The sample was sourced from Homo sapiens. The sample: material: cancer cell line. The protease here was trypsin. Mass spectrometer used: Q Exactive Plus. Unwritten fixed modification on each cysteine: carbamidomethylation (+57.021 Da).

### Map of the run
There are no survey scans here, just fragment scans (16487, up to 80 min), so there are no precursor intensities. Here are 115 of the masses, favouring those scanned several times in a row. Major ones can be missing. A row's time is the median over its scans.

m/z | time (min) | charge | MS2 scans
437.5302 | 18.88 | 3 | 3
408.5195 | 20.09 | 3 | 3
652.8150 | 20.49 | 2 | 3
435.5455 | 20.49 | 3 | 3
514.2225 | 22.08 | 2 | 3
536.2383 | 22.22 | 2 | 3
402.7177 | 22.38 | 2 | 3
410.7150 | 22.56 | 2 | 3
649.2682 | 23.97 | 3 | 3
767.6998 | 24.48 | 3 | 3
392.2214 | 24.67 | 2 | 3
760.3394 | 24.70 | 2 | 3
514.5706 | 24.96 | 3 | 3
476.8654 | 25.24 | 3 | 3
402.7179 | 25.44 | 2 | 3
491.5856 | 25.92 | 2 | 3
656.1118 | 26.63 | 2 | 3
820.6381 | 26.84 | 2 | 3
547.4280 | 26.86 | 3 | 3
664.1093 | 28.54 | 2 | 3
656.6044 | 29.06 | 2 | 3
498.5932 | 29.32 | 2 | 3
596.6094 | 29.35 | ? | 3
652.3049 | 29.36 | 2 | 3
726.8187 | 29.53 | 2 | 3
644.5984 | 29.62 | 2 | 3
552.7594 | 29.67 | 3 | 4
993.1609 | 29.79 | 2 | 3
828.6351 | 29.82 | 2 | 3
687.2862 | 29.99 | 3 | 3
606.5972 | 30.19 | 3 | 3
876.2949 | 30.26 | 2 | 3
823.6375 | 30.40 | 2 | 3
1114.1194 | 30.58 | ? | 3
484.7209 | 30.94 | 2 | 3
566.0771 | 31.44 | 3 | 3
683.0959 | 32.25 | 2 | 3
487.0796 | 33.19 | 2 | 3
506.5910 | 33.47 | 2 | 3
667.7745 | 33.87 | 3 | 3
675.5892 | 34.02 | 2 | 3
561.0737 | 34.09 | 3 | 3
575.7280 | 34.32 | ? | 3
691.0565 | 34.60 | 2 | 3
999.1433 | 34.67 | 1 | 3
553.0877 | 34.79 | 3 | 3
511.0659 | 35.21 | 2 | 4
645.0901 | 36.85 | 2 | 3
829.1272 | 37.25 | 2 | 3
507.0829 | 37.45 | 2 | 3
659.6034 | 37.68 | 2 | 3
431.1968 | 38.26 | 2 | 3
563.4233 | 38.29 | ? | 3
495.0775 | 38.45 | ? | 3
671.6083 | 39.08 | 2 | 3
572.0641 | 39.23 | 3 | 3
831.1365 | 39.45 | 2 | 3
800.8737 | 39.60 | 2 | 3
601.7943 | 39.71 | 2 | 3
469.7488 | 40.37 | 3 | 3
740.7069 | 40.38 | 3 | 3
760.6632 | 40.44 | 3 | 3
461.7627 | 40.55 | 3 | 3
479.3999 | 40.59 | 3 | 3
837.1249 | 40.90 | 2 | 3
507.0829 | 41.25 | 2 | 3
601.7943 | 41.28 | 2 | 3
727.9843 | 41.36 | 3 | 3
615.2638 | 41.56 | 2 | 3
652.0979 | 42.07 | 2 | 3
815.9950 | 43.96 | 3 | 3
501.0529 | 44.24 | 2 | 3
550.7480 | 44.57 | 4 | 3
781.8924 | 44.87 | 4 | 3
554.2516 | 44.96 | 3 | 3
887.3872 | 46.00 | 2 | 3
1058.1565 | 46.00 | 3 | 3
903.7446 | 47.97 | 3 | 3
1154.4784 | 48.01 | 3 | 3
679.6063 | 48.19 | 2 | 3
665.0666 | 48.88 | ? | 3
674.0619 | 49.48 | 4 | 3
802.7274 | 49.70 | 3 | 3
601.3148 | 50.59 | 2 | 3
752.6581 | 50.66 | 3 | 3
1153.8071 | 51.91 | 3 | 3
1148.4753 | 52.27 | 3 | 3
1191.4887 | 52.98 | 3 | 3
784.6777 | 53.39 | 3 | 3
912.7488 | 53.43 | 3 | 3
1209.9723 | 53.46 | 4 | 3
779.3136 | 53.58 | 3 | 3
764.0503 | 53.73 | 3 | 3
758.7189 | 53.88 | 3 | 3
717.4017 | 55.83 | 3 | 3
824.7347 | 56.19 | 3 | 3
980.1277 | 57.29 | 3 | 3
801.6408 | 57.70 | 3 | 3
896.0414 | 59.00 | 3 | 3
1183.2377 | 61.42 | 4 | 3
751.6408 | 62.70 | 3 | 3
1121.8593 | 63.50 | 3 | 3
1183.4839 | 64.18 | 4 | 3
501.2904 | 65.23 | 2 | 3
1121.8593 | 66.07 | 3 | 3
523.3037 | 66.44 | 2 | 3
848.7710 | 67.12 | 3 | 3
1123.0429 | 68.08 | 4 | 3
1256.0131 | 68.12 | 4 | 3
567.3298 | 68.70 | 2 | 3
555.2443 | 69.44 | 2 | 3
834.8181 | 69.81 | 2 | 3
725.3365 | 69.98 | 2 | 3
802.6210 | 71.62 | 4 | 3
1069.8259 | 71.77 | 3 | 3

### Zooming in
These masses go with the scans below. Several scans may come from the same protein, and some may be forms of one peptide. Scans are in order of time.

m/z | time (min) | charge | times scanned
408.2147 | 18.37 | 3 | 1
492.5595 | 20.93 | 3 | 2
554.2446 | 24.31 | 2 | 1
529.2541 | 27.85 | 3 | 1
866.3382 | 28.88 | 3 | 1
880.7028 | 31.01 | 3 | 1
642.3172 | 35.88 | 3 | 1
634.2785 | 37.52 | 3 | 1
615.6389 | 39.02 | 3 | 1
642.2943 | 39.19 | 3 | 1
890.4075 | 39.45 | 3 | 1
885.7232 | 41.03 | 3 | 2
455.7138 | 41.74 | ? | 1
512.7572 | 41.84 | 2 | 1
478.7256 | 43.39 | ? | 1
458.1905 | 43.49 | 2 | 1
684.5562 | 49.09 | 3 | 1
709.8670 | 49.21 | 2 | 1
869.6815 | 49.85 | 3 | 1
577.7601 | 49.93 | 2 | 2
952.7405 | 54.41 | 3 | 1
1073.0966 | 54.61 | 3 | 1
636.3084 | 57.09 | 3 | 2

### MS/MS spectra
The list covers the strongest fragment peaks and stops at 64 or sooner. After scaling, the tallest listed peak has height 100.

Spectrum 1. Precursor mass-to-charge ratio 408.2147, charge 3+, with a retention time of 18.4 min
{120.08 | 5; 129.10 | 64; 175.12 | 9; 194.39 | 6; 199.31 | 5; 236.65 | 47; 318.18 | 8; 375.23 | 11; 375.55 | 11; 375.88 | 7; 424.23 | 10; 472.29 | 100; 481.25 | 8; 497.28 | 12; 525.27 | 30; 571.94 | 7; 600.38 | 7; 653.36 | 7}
Identified fragments:
175.12 → y1
375.23 → y3
472.29 → y4
236.65 → y4++
600.38 → y5
424.23 → b4-H3PO4
525.27 → b5-H3PO4
653.36 → b6-H3PO4
375.55 → p-H3PO4+++
First choice: RT[Phospho]PSTKPTVR
Confidence: weak, 60%
Other possibilities: RTPS[Phospho]TKPTVR [very weak, 30%]; RTPST[Phospho]KPTVR [very weak, 5%]
Localization is not certain.
Source protein: Protein MTSS 2 (MTSS2, Q765P7)

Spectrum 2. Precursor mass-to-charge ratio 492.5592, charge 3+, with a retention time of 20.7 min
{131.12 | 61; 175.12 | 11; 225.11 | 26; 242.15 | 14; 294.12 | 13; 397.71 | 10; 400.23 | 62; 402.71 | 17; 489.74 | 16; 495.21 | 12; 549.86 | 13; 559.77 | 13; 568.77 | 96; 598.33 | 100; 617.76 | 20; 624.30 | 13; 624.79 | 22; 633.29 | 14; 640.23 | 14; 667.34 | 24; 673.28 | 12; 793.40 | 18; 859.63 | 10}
Identified fragments:
175.12 → y1
400.23 → y3
598.33 → y5
495.21 → y8++
617.76 → y11++
242.15 → b2
667.34 → y6-H3PO4
402.71 → y7-H3PO4++
568.77 → y11-H3PO4++
673.28 → y12-NH3++
489.74 → b10-H3PO4++
First choice: LQSASSHS[Phospho]PTPQR
Confidence: strong, 90%
Source protein: Dynamin-2 (DNM2, P50570)

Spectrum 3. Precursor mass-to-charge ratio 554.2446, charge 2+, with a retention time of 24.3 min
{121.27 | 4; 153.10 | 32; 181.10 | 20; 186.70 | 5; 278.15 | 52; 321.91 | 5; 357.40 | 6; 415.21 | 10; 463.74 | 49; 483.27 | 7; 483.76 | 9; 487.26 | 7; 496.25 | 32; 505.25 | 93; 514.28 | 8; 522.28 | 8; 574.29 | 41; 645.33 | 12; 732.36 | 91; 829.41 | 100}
Identified fragments:
574.29 → y5
645.33 → y6
732.36 → y7
829.41 → y8
415.21 → y8++
463.74 → y9++
181.10 → b2-H3PO4
278.15 → b3-H3PO4
505.25 → p-H3PO4++
First choice: T[Phospho]PPSAPSQSR
Confidence: very strong, 99%
Source protein: Serine/arginine repetitive matrix protein 2 (SRRM2, Q9UQ35)

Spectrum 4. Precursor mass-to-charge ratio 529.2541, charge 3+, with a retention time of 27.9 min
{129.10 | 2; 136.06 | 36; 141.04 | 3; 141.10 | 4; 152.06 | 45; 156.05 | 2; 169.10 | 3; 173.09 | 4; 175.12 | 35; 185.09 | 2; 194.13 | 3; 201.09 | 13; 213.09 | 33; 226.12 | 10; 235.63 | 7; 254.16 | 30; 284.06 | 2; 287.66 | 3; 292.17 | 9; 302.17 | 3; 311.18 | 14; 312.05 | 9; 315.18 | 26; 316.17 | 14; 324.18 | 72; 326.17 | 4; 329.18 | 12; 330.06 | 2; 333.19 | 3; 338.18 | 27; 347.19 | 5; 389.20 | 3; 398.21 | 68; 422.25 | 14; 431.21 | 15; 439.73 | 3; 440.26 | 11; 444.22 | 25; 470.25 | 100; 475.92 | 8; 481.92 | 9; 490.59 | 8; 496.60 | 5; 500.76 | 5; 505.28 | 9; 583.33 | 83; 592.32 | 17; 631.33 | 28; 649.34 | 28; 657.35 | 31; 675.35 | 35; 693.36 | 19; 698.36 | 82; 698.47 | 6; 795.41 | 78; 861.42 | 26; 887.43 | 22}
Identified fragments:
175.12 → y1
470.25 → y4
235.63 → y4++
583.33 → y5
292.17 → y5++
698.36 → y6
795.41 → y7
398.21 → y7++
254.16 → b2
422.25 → b4
389.20 → y7-H2O++
439.73 → y8-H3PO4++
505.28 → b5-H2O
592.32 → b6-H2O
693.36 → b7-H3PO4
347.19 → b7-H3PO4++
496.60 → p-H3PO4+++
141.10 → PA-CO internal
169.10 → PA internal
173.09 → AT internal
185.09 → PD-CO internal
213.09 → PD internal
326.17 → PDL internal
First choice: PRPATST[Phospho]PDLASHR
Confidence: weak, 45%
Other possibilities: PRPAT[Phospho]STPDLASHR [very weak, 25%]; PRPATS[Phospho]TPDLASHR [very weak, 25%]
Localization is not certain.
Source protein: Tyrosine-protein phosphatase non-receptor type 14 (PTPN14, Q15678)

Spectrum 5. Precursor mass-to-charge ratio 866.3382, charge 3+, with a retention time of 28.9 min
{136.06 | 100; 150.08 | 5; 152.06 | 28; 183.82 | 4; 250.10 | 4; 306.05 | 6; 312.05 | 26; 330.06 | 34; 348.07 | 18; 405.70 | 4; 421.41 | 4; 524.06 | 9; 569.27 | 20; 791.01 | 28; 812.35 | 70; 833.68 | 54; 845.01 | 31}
Identified fragments:
569.27 → y5
812.35 → y7
833.68 → p-H3PO4+++
845.01 → p-CH4SO+++
First choice: M[Oxidation]GPSGGEGM[Oxidation]EPERRDS[Phospho]QDGSSYR
Confidence: very weak, 35%
Other possibilities: M[Oxidation]GPS[Phospho]GGEGM[Oxidation]EPERRDSQDGSSYR [very weak, 20%]
Localization is not certain.
Source protein: LIM and SH3 domain protein 1 (LASP1, Q14847), if the peptide is right

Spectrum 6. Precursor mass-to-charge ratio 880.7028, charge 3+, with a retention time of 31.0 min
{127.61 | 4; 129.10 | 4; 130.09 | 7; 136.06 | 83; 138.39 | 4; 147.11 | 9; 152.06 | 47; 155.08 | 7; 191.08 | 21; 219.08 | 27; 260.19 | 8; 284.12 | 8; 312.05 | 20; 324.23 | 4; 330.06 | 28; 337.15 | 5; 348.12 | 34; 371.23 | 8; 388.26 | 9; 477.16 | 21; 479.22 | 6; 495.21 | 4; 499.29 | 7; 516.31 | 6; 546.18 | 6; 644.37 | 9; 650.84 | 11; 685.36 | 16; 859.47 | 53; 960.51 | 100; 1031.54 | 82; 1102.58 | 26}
Identified fragments:
147.11 → y1
260.19 → y2
388.26 → y3
516.31 → y4
644.37 → y5
859.47 → y7
960.51 → y8
1031.54 → y9
1102.58 → y10
650.84 → y12++
219.08 → b2
348.12 → b3
477.16 → b4
129.10 → y1-H2O
130.09 → y1-NH3
371.23 → y3-NH3
499.29 → y4-NH3
685.36 → y13-H3PO4++
155.08 → b2-CH4SO
284.12 → b3-CH4SO
546.18 → b5-H2O
191.08 → a2
First choice: M[Oxidation]AEESSSSSSSSS[Phospho]PTAATSQQQQLK
Confidence: moderate, 70%
Other possibilities: M[Oxidation]AEESSSSSSSS[Phospho]SPTAATSQQQQLK [very weak, 5%]
Localization is not certain.
Source protein: Cullin-4B (CUL4B, Q13620), if the peptide is right

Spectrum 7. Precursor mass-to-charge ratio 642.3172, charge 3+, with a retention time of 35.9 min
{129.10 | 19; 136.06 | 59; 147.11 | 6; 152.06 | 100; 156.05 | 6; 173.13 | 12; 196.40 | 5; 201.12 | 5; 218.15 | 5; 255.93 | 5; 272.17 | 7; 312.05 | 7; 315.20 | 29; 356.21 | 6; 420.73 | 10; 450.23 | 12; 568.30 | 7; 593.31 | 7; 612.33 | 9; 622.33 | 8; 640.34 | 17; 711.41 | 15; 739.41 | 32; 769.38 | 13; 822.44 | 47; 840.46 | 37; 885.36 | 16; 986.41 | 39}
Identified fragments:
147.11 → y1
218.15 → y2
315.20 → y3
885.36 → y8
986.41 → y9
640.34 → b6
739.41 → b7
840.46 → b8
420.73 → b8++
129.10 → y1-H2O
201.12 → y2-NH3
622.33 → b6-H2O
822.44 → b8-H2O
711.41 → a7
First choice: ESRPGLVTVTSSQST[Phospho]PAK
Confidence: very weak, 35%
Other possibilities: ESRPGLVTVTSSQS[Phospho]TPAK [very weak, 25%]; ESRPGLVTVTSS[Phospho]QSTPAK [very weak, 15%]; ESRPGLVTVTS[Phospho]SQSTPAK [very weak, 10%]
Localization is not certain.
Source protein: Denticleless protein homolog (DTL, Q9NZJ0)

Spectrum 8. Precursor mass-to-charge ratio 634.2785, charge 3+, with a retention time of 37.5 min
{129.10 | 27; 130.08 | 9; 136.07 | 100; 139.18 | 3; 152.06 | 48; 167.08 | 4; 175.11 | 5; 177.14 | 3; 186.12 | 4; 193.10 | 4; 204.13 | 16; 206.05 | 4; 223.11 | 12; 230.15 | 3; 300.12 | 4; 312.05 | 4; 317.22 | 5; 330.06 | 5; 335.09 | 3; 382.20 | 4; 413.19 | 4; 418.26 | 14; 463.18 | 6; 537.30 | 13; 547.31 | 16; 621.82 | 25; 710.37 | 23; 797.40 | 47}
Identified fragments:
204.13 → y2
317.22 → y3
418.26 → y4
547.31 → y5
710.37 → y6
797.40 → y7
129.10 → y1-H2O
130.08 → y1-NH3
186.12 → y2-H2O
175.11 → a2
300.12 → PSD internal
First choice: TTKS[Phospho]PSDSGYSYETIGK
Confidence: weak, 50%
Other possibilities: TTKSPSDS[Phospho]GYSYETIGK [very weak, 10%]; TTKSPS[Phospho]DSGYSYETIGK [very weak, 10%]; T[Phospho]TKSPSDSGYSYETIGK [very weak, 10%]
Localization is not certain.
Source protein: Microtubule-associated protein 1B (MAP1B, P46821), if the peptide is right

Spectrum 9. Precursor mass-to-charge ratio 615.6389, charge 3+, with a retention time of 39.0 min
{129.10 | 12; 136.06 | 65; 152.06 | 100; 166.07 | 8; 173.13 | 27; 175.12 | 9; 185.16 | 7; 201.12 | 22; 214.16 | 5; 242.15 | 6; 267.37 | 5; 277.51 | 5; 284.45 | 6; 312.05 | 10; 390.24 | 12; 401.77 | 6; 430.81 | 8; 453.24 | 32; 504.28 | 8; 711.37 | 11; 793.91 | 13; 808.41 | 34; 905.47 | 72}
Identified fragments:
390.24 → y4
711.37 → y7
808.41 → y8
905.47 → y9
453.24 → y9++
201.12 → b2
129.10 → y1-H2O
173.13 → a2
First choice: LSLEGDHSTPPSAYGSVK
Confidence: strong, 90%
Source protein: Annexin A2 (ANXA2, P07355) (or a close relative)

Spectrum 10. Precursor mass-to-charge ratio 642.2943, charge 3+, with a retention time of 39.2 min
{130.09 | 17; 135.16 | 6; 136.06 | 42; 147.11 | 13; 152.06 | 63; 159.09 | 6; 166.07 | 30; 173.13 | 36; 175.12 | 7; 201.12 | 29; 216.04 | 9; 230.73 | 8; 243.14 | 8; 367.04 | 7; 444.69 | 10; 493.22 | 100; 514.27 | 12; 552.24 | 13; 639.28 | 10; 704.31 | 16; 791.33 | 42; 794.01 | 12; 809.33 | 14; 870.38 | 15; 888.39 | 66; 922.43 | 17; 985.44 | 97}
Against scan 9, the neutral mass is about 79.97 Da heavier. Shared peaks include scan 9's b2. Moved by the same mass, divided by the ion's charge: scan 9's y7 to 791.33, y8 to 888.39, y9 to 985.44, y9++ to 493.22.
Identified fragments:
147.11 → y1
704.31 → y6
791.33 → y7
888.39 → y8
444.69 → y8++
985.44 → y9
493.22 → y9++
201.12 → b2
130.09 → y1-NH3
870.38 → y8-H2O
922.43 → b9-H2O
173.13 → a2
216.04 → imm(Y(ph))
First choice: LSLEGDHSTPPSAY[Phospho]GSVK
Confidence: strong, 90%
Source protein: Annexin A2 (ANXA2, P07355) (or a close relative)

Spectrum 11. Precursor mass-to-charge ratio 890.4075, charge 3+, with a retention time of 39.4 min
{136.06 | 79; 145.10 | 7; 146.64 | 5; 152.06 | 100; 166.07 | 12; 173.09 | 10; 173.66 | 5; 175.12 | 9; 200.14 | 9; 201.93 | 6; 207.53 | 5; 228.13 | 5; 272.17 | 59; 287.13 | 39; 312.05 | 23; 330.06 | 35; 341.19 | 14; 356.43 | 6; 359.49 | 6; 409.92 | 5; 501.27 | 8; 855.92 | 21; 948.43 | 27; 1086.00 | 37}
Identified fragments:
175.12 → y1
272.17 → y2
948.43 → y17++
173.09 → b2
287.13 → b3
501.27 → b5
341.19 → y3-H3PO4
855.92 → y16-H3PO4++
145.10 → a2
First choice: TANLTGTDSPETDASASLQQNKS[Phospho]PR
Confidence: strong, 90%
Source protein: Partitioning defective 3 homolog B (PARD3B, Q8TEW8)

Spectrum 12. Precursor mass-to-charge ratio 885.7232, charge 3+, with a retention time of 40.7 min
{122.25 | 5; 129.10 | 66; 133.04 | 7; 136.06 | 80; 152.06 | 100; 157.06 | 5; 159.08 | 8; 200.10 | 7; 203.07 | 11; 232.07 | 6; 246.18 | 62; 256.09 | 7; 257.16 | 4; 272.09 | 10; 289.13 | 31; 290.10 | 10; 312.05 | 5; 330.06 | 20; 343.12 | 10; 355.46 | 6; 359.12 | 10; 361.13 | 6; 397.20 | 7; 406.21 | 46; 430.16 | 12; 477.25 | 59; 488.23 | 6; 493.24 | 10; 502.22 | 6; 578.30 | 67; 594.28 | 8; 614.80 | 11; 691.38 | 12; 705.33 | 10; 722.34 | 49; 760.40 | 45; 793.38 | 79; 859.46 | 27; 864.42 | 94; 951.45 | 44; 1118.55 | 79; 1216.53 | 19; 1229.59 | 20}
Identified fragments:
246.18 → y2
406.21 → y3
477.25 → y4
578.30 → y5
691.38 → y6
1216.53 → y11
493.24 → b5
594.28 → b6
722.34 → b7
793.38 → b8
397.20 → b8++
864.42 → b9
951.45 → b10
760.40 → y7-H3PO4
859.46 → y8-H3PO4
1118.55 → y11-H3PO4
289.13 → b6-NH3++
705.33 → b7-NH3
159.08 → AS internal
200.10 → QA internal
203.07 → SD internal
232.07 → AC internal
272.09 → SSD-H2O internal
290.10 → SSD internal
361.13 → ASSD internal
133.04 → imm(C(cam))
First choice: KGGSYTQAASSDSAQGSDVS[Phospho]LTACKV
Confidence: very strong, 99%
Source protein: HLA class I histocompatibility antigen, A alpha chain (HLA-A, P04439)

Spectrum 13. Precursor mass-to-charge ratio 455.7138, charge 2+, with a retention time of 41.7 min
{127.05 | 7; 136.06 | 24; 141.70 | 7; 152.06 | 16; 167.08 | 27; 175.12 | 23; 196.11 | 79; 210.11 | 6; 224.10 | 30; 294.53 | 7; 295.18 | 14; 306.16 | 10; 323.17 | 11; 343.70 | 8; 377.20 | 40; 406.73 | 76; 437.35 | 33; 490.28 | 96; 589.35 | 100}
Identified fragments:
175.12 → y1
306.16 → y2
377.20 → y3
490.28 → y4
589.35 → y5
295.18 → y5++
343.70 → y6++
127.05 → b2-H3PO4
224.10 → b3-H3PO4
323.17 → b4-H3PO4
406.73 → p-H3PO4++
First choice: GS[Phospho]PVLAMR
Confidence: very strong, 99%
Source protein: Striated muscle preferentially expressed protein kinase (SPEG, Q15772)

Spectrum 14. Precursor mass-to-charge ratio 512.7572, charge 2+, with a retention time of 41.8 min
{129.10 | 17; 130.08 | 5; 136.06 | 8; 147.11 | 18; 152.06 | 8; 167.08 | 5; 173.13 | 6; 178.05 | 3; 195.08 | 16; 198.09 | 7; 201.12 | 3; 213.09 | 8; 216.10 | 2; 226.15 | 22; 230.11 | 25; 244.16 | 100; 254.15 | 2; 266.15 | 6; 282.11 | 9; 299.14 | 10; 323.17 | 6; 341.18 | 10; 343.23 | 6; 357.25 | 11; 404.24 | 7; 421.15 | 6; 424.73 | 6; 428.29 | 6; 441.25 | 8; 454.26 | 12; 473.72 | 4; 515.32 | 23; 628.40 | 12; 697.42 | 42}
Identified fragments:
147.11 → y1
244.16 → y2
357.25 → y3
428.29 → y4
515.32 → y5
628.40 → y6
230.11 → b2
129.10 → y1-H2O
130.08 → y1-NH3
226.15 → y2-H2O
697.42 → y7-H3PO4
213.09 → b2-NH3
299.14 → b3-H3PO4
173.13 → LS-CO internal
201.12 → LS internal
First choice: TQS[Phospho]LSALPK
Confidence: very strong, 99%
Source protein: Protein capicua homolog (CIC, Q96RK0)

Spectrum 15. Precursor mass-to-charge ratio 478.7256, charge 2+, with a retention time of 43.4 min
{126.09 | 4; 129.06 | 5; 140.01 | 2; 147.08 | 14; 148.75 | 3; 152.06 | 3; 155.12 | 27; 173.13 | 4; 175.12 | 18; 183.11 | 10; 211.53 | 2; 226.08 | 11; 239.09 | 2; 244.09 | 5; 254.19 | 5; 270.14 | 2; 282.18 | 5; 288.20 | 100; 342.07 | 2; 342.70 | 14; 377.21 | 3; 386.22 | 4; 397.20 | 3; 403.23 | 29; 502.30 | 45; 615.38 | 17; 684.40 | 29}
Identified fragments:
175.12 → y1
288.20 → y2
403.23 → y3
502.30 → y4
615.38 → y5
342.07 → b3
684.40 → y6-H3PO4
342.70 → y6-H3PO4++
386.22 → y7-H3PO4++
244.09 → b3-H3PO4
147.08 → a2
First choice: SSS[Phospho]LVDIR
Confidence: strong, 95%
Source protein: Alsin (ALS2, Q96Q42)

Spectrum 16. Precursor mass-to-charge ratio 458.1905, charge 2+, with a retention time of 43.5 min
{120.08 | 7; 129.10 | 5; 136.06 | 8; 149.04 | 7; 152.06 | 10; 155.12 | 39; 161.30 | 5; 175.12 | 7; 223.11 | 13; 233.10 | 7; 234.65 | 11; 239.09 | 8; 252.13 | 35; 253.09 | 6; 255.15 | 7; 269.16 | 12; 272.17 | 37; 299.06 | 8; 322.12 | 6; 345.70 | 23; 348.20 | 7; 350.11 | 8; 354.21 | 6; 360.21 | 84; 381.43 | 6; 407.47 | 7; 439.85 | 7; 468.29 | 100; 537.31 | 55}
Identified fragments:
175.12 → y1
272.17 → y2
468.29 → y4
234.65 → y4++
255.15 → y2-NH3
354.21 → y3-NH3
537.31 → y5-H3PO4
269.16 → y5-H3PO4++
350.11 → b3-H3PO4
253.09 → a2
First choice: S[Phospho]LS[Phospho]PVPR
Confidence: very strong, 98%
Source protein: BCLAF1 and THRAP3 family member 3 (BCLAF3, A2AJT9)

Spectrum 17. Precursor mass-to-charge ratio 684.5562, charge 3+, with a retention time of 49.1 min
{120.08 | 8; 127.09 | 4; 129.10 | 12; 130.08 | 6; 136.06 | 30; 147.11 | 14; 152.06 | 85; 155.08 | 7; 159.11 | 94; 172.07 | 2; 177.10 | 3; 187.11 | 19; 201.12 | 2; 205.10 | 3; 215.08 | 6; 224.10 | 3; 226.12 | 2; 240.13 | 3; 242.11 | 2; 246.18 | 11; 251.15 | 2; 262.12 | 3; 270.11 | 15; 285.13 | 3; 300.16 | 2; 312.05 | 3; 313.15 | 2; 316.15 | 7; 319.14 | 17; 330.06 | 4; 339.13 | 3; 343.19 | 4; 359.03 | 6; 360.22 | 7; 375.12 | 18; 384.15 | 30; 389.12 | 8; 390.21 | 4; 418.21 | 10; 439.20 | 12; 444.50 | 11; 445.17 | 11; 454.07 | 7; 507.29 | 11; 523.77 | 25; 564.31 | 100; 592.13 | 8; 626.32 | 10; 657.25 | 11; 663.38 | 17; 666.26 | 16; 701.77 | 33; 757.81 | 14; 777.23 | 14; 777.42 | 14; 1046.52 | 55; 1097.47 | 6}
Identified fragments: -
First choice: no peptide assigned

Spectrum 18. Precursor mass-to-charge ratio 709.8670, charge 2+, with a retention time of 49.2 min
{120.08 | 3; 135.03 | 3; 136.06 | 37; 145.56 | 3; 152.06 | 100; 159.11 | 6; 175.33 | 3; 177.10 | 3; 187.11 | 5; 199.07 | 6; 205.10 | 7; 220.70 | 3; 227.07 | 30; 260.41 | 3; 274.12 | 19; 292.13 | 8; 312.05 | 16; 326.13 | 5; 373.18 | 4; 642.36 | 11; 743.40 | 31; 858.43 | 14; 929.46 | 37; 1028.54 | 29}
Identified fragments:
642.36 → y5
743.40 → y6
858.43 → y7
929.46 → y8
1028.54 → y9
205.10 → b2
292.13 → b3
274.12 → b3-H2O
373.18 → b4-H2O
177.10 → a2
159.11 → SV-CO internal
187.11 → SV internal
120.08 → imm(F)
First choice: GFSVVADTPELQR
Confidence: very strong, 99%
Source protein: LIM and SH3 domain protein 1 (LASP1, Q14847)

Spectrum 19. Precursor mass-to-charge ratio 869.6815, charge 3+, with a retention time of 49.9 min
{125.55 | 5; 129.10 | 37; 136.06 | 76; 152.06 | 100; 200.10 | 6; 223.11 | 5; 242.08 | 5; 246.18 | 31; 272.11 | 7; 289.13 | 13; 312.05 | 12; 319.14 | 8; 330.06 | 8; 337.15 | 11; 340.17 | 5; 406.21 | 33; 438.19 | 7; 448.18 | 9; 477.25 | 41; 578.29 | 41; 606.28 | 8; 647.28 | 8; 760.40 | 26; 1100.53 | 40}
Identified fragments:
246.18 → y2
406.21 → y3
477.25 → y4
578.29 → y5
760.40 → y7-H3PO4
448.18 → b5-H3PO4
647.28 → b7-H3PO4
First choice: GGS[Phospho]YTQAASSDSAQGSDVS[Phospho]LTACKV
Confidence: very weak, 25%
Other possibilities: GGSYTQAASSDSAQGS[Phospho]DVS[Phospho]LTACKV [very weak, 20%]; GGSYT[Phospho]QAASSDSAQGSDVS[Phospho]LTACKV [very weak, 20%]; GGSYTQAAS[Phospho]SDSAQGSDVS[Phospho]LTACKV [very weak, 5%]
Localization is not certain.
Source protein: HLA class I histocompatibility antigen, A alpha chain (HLA-A, P04439), if the peptide is right

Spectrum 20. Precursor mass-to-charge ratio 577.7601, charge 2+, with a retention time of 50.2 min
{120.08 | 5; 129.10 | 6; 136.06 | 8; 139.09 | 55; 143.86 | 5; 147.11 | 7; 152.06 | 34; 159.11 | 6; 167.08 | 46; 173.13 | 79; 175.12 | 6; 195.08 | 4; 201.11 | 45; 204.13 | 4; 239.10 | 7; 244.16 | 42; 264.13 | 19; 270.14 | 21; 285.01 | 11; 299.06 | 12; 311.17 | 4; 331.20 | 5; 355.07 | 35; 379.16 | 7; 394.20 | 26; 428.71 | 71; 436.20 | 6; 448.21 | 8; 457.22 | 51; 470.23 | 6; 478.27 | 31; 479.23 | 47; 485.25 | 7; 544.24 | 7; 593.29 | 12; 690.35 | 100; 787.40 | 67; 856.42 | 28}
Identified fragments:
147.11 → y1
244.16 → y2
331.20 → y3
478.27 → y4
593.29 → y5
690.35 → y6
787.40 → y7
394.20 → y7++
129.10 → y1-H2O
856.42 → y8-H3PO4
428.71 → y8-H3PO4++
485.25 → y9-H3PO4++
270.14 → b3-H3PO4
173.13 → a2
544.24 → PPDFS internal
120.08 → imm(F)
First choice: SIS[Phospho]PPDFSPK
Confidence: very strong, 99%
Source protein: Microtubule-associated protein 1B (MAP1B, P46821)

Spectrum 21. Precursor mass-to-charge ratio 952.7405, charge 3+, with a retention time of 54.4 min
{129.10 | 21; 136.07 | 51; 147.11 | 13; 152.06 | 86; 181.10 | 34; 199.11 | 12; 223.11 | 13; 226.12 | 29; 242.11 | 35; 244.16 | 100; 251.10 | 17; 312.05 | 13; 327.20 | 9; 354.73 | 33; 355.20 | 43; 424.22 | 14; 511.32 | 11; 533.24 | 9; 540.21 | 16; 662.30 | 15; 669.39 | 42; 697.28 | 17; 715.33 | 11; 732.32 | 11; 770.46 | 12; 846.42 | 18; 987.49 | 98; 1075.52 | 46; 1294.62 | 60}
Identified fragments:
147.11 → y1
244.16 → y2
669.39 → y6
987.49 → y9
1294.62 → y12
540.21 → b5
129.10 → y1-H2O
242.11 → b3-H3PO4
355.20 → b4-H3PO4
181.10 → TP-H2O internal
199.11 → TP internal
223.11 → SY-CO internal
251.10 → SY internal
First choice: TAS[Phospho]ISSS[Phospho]PSEGTPTVGSYGCTPQSLPK
Confidence: very weak, 15%
Other possibilities: TASISSS[Phospho]PSEGT[Phospho]PTVGSYGCTPQSLPK [very weak, 15%]; TAS[Phospho]ISSSPSEGT[Phospho]PTVGSYGCTPQSLPK [very weak, 10%]; T[Phospho]ASISSS[Phospho]PSEGTPTVGSYGCTPQSLPK [very weak, 5%]
Localization is not certain.
Source protein: La-related protein 1 (LARP1, Q6PKG0), if the peptide is right

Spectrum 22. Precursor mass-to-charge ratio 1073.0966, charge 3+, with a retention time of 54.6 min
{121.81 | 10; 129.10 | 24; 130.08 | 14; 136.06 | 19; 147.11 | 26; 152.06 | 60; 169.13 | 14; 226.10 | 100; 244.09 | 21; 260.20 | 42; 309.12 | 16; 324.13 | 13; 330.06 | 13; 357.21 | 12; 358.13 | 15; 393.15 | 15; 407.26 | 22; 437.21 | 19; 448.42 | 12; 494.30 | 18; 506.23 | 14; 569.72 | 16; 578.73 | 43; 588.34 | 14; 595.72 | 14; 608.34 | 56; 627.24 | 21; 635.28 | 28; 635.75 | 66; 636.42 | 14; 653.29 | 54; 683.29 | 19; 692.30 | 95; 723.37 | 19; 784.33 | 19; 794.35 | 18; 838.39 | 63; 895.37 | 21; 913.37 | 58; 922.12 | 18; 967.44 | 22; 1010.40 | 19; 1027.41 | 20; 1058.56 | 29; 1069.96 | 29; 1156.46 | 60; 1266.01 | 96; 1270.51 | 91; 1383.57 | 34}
Identified fragments:
147.11 → y1
260.20 → y2
407.26 → y3
494.30 → y4
608.34 → y5
723.37 → y6
838.39 → y7
967.44 → y8
324.13 → b3
653.29 → b6
784.33 → b7
913.37 → b8
1027.41 → b9
1156.46 → b10
578.73 → b10++
1270.51 → b11
635.75 → b11++
1383.57 → b12
692.30 → b12++
129.10 → y1-H2O
130.08 → y1-NH3
393.15 → b4-H2O
506.23 → b5-H2O
635.28 → b6-H2O
895.37 → b8-H2O
569.72 → b10-H2O++
627.24 → b11-NH3++
683.29 → b12-H2O++
244.09 → EN internal
358.13 → NEN internal
First choice: EGHSLEMENENLVENGADS[Phospho]DEDDNSFLK
Confidence: very strong, 99%
Source protein: LIM domain and actin-binding protein 1 (LIMA1, Q9UHB6)

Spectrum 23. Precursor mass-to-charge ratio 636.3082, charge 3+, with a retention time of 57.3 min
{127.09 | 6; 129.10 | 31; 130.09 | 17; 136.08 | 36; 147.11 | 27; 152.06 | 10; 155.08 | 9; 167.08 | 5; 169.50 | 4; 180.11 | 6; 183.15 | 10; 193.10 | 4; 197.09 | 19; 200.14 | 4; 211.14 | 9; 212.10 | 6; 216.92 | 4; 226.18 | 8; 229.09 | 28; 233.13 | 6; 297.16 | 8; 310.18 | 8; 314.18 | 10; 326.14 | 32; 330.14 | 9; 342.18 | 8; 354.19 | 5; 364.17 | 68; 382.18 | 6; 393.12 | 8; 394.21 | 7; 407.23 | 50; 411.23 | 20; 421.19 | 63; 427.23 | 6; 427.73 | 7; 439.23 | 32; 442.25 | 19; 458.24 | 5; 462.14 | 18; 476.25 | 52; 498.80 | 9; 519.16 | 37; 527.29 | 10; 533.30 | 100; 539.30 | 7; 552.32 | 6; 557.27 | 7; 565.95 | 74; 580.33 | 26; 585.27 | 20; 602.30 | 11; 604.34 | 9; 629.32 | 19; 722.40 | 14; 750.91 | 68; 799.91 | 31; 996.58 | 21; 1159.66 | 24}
Identified fragments:
147.11 → y1
310.18 → y2
407.23 → y3
211.14 → b2
439.23 → b5
552.32 → b6
129.10 → y1-H2O
130.09 → y1-NH3
476.25 → y4-H3PO4
604.34 → y5-H3PO4
629.32 → y10-H3PO4++
799.91 → y14-H3PO4++
183.15 → a2
411.23 → a5
212.10 → PGG internal
229.09 → GGN internal
326.14 → PGGN internal
342.18 → GGNI internal
602.30 → PGGNIY internal
136.08 → imm(Y)
First choice: IPGGNIYIS[Phospho]PLKS[Phospho]PYK
Confidence: moderate, 75%
Other possibilities: IPGGNIY[Phospho]ISPLKS[Phospho]PYK [very weak, 25%]
Localization is not certain.
Source protein: Retinoblastoma-associated protein (RB1, P06400)

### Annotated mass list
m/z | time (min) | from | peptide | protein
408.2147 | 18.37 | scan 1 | RT[Phospho]PSTKPTVR (site uncertain) | MTSS2
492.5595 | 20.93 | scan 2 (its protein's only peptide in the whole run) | LQSASSHS[Phospho]PTPQR | DNM2 (rests on one peptide)
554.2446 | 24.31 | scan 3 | T[Phospho]PPSAPSQSR | SRRM2
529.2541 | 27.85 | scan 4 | PRPATST[Phospho]PDLASHR (site uncertain) | PTPN14
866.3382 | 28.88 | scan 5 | M[Oxidation]GPSGGEGM[Oxidation]EPERRDS[Phospho]QDGSSYR (only a guess) | LASP1, if the peptide is right
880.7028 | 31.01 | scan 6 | M[Oxidation]AEESSSSSSSSS[Phospho]PTAATSQQQQLK (uncertain) | CUL4B, if the peptide is right
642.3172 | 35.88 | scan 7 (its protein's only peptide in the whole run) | ESRPGLVTVTSSQST[Phospho]PAK (site uncertain) | DTL (rests on one peptide)
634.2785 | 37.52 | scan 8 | TTKS[Phospho]PSDSGYSYETIGK (uncertain) | MAP1B, if the peptide is right
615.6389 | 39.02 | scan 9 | LSLEGDHSTPPSAYGSVK | ANXA2 (or a close relative)
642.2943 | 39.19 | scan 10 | LSLEGDHSTPPSAY[Phospho]GSVK | ANXA2 (or a close relative)
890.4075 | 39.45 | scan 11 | TANLTGTDSPETDASASLQQNKS[Phospho]PR | PARD3B
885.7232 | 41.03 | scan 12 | KGGSYTQAASSDSAQGSDVS[Phospho]LTACKV | HLA-A
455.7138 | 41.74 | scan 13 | GS[Phospho]PVLAMR | SPEG
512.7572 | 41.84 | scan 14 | TQS[Phospho]LSALPK | CIC
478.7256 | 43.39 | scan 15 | SSS[Phospho]LVDIR | ALS2
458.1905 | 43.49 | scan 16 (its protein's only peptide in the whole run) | S[Phospho]LS[Phospho]PVPR | BCLAF3 (rests on one peptide)
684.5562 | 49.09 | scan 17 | no label | -
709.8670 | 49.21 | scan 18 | GFSVVADTPELQR | LASP1
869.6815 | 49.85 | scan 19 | GGS[Phospho]YTQAASSDSAQGSDVS[Phospho]LTACKV (only a guess) | HLA-A, if the peptide is right
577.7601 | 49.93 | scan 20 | SIS[Phospho]PPDFSPK | MAP1B
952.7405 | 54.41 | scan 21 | TAS[Phospho]ISSS[Phospho]PSEGTPTVGSYGCTPQSLPK (only a guess) | LARP1, if the peptide is right
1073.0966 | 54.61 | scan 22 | EGHSLEMENENLVENGADS[Phospho]DEDDNSFLK | LIMA1
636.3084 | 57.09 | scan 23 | IPGGNIYIS[Phospho]PLKS[Phospho]PYK (site uncertain) | RB1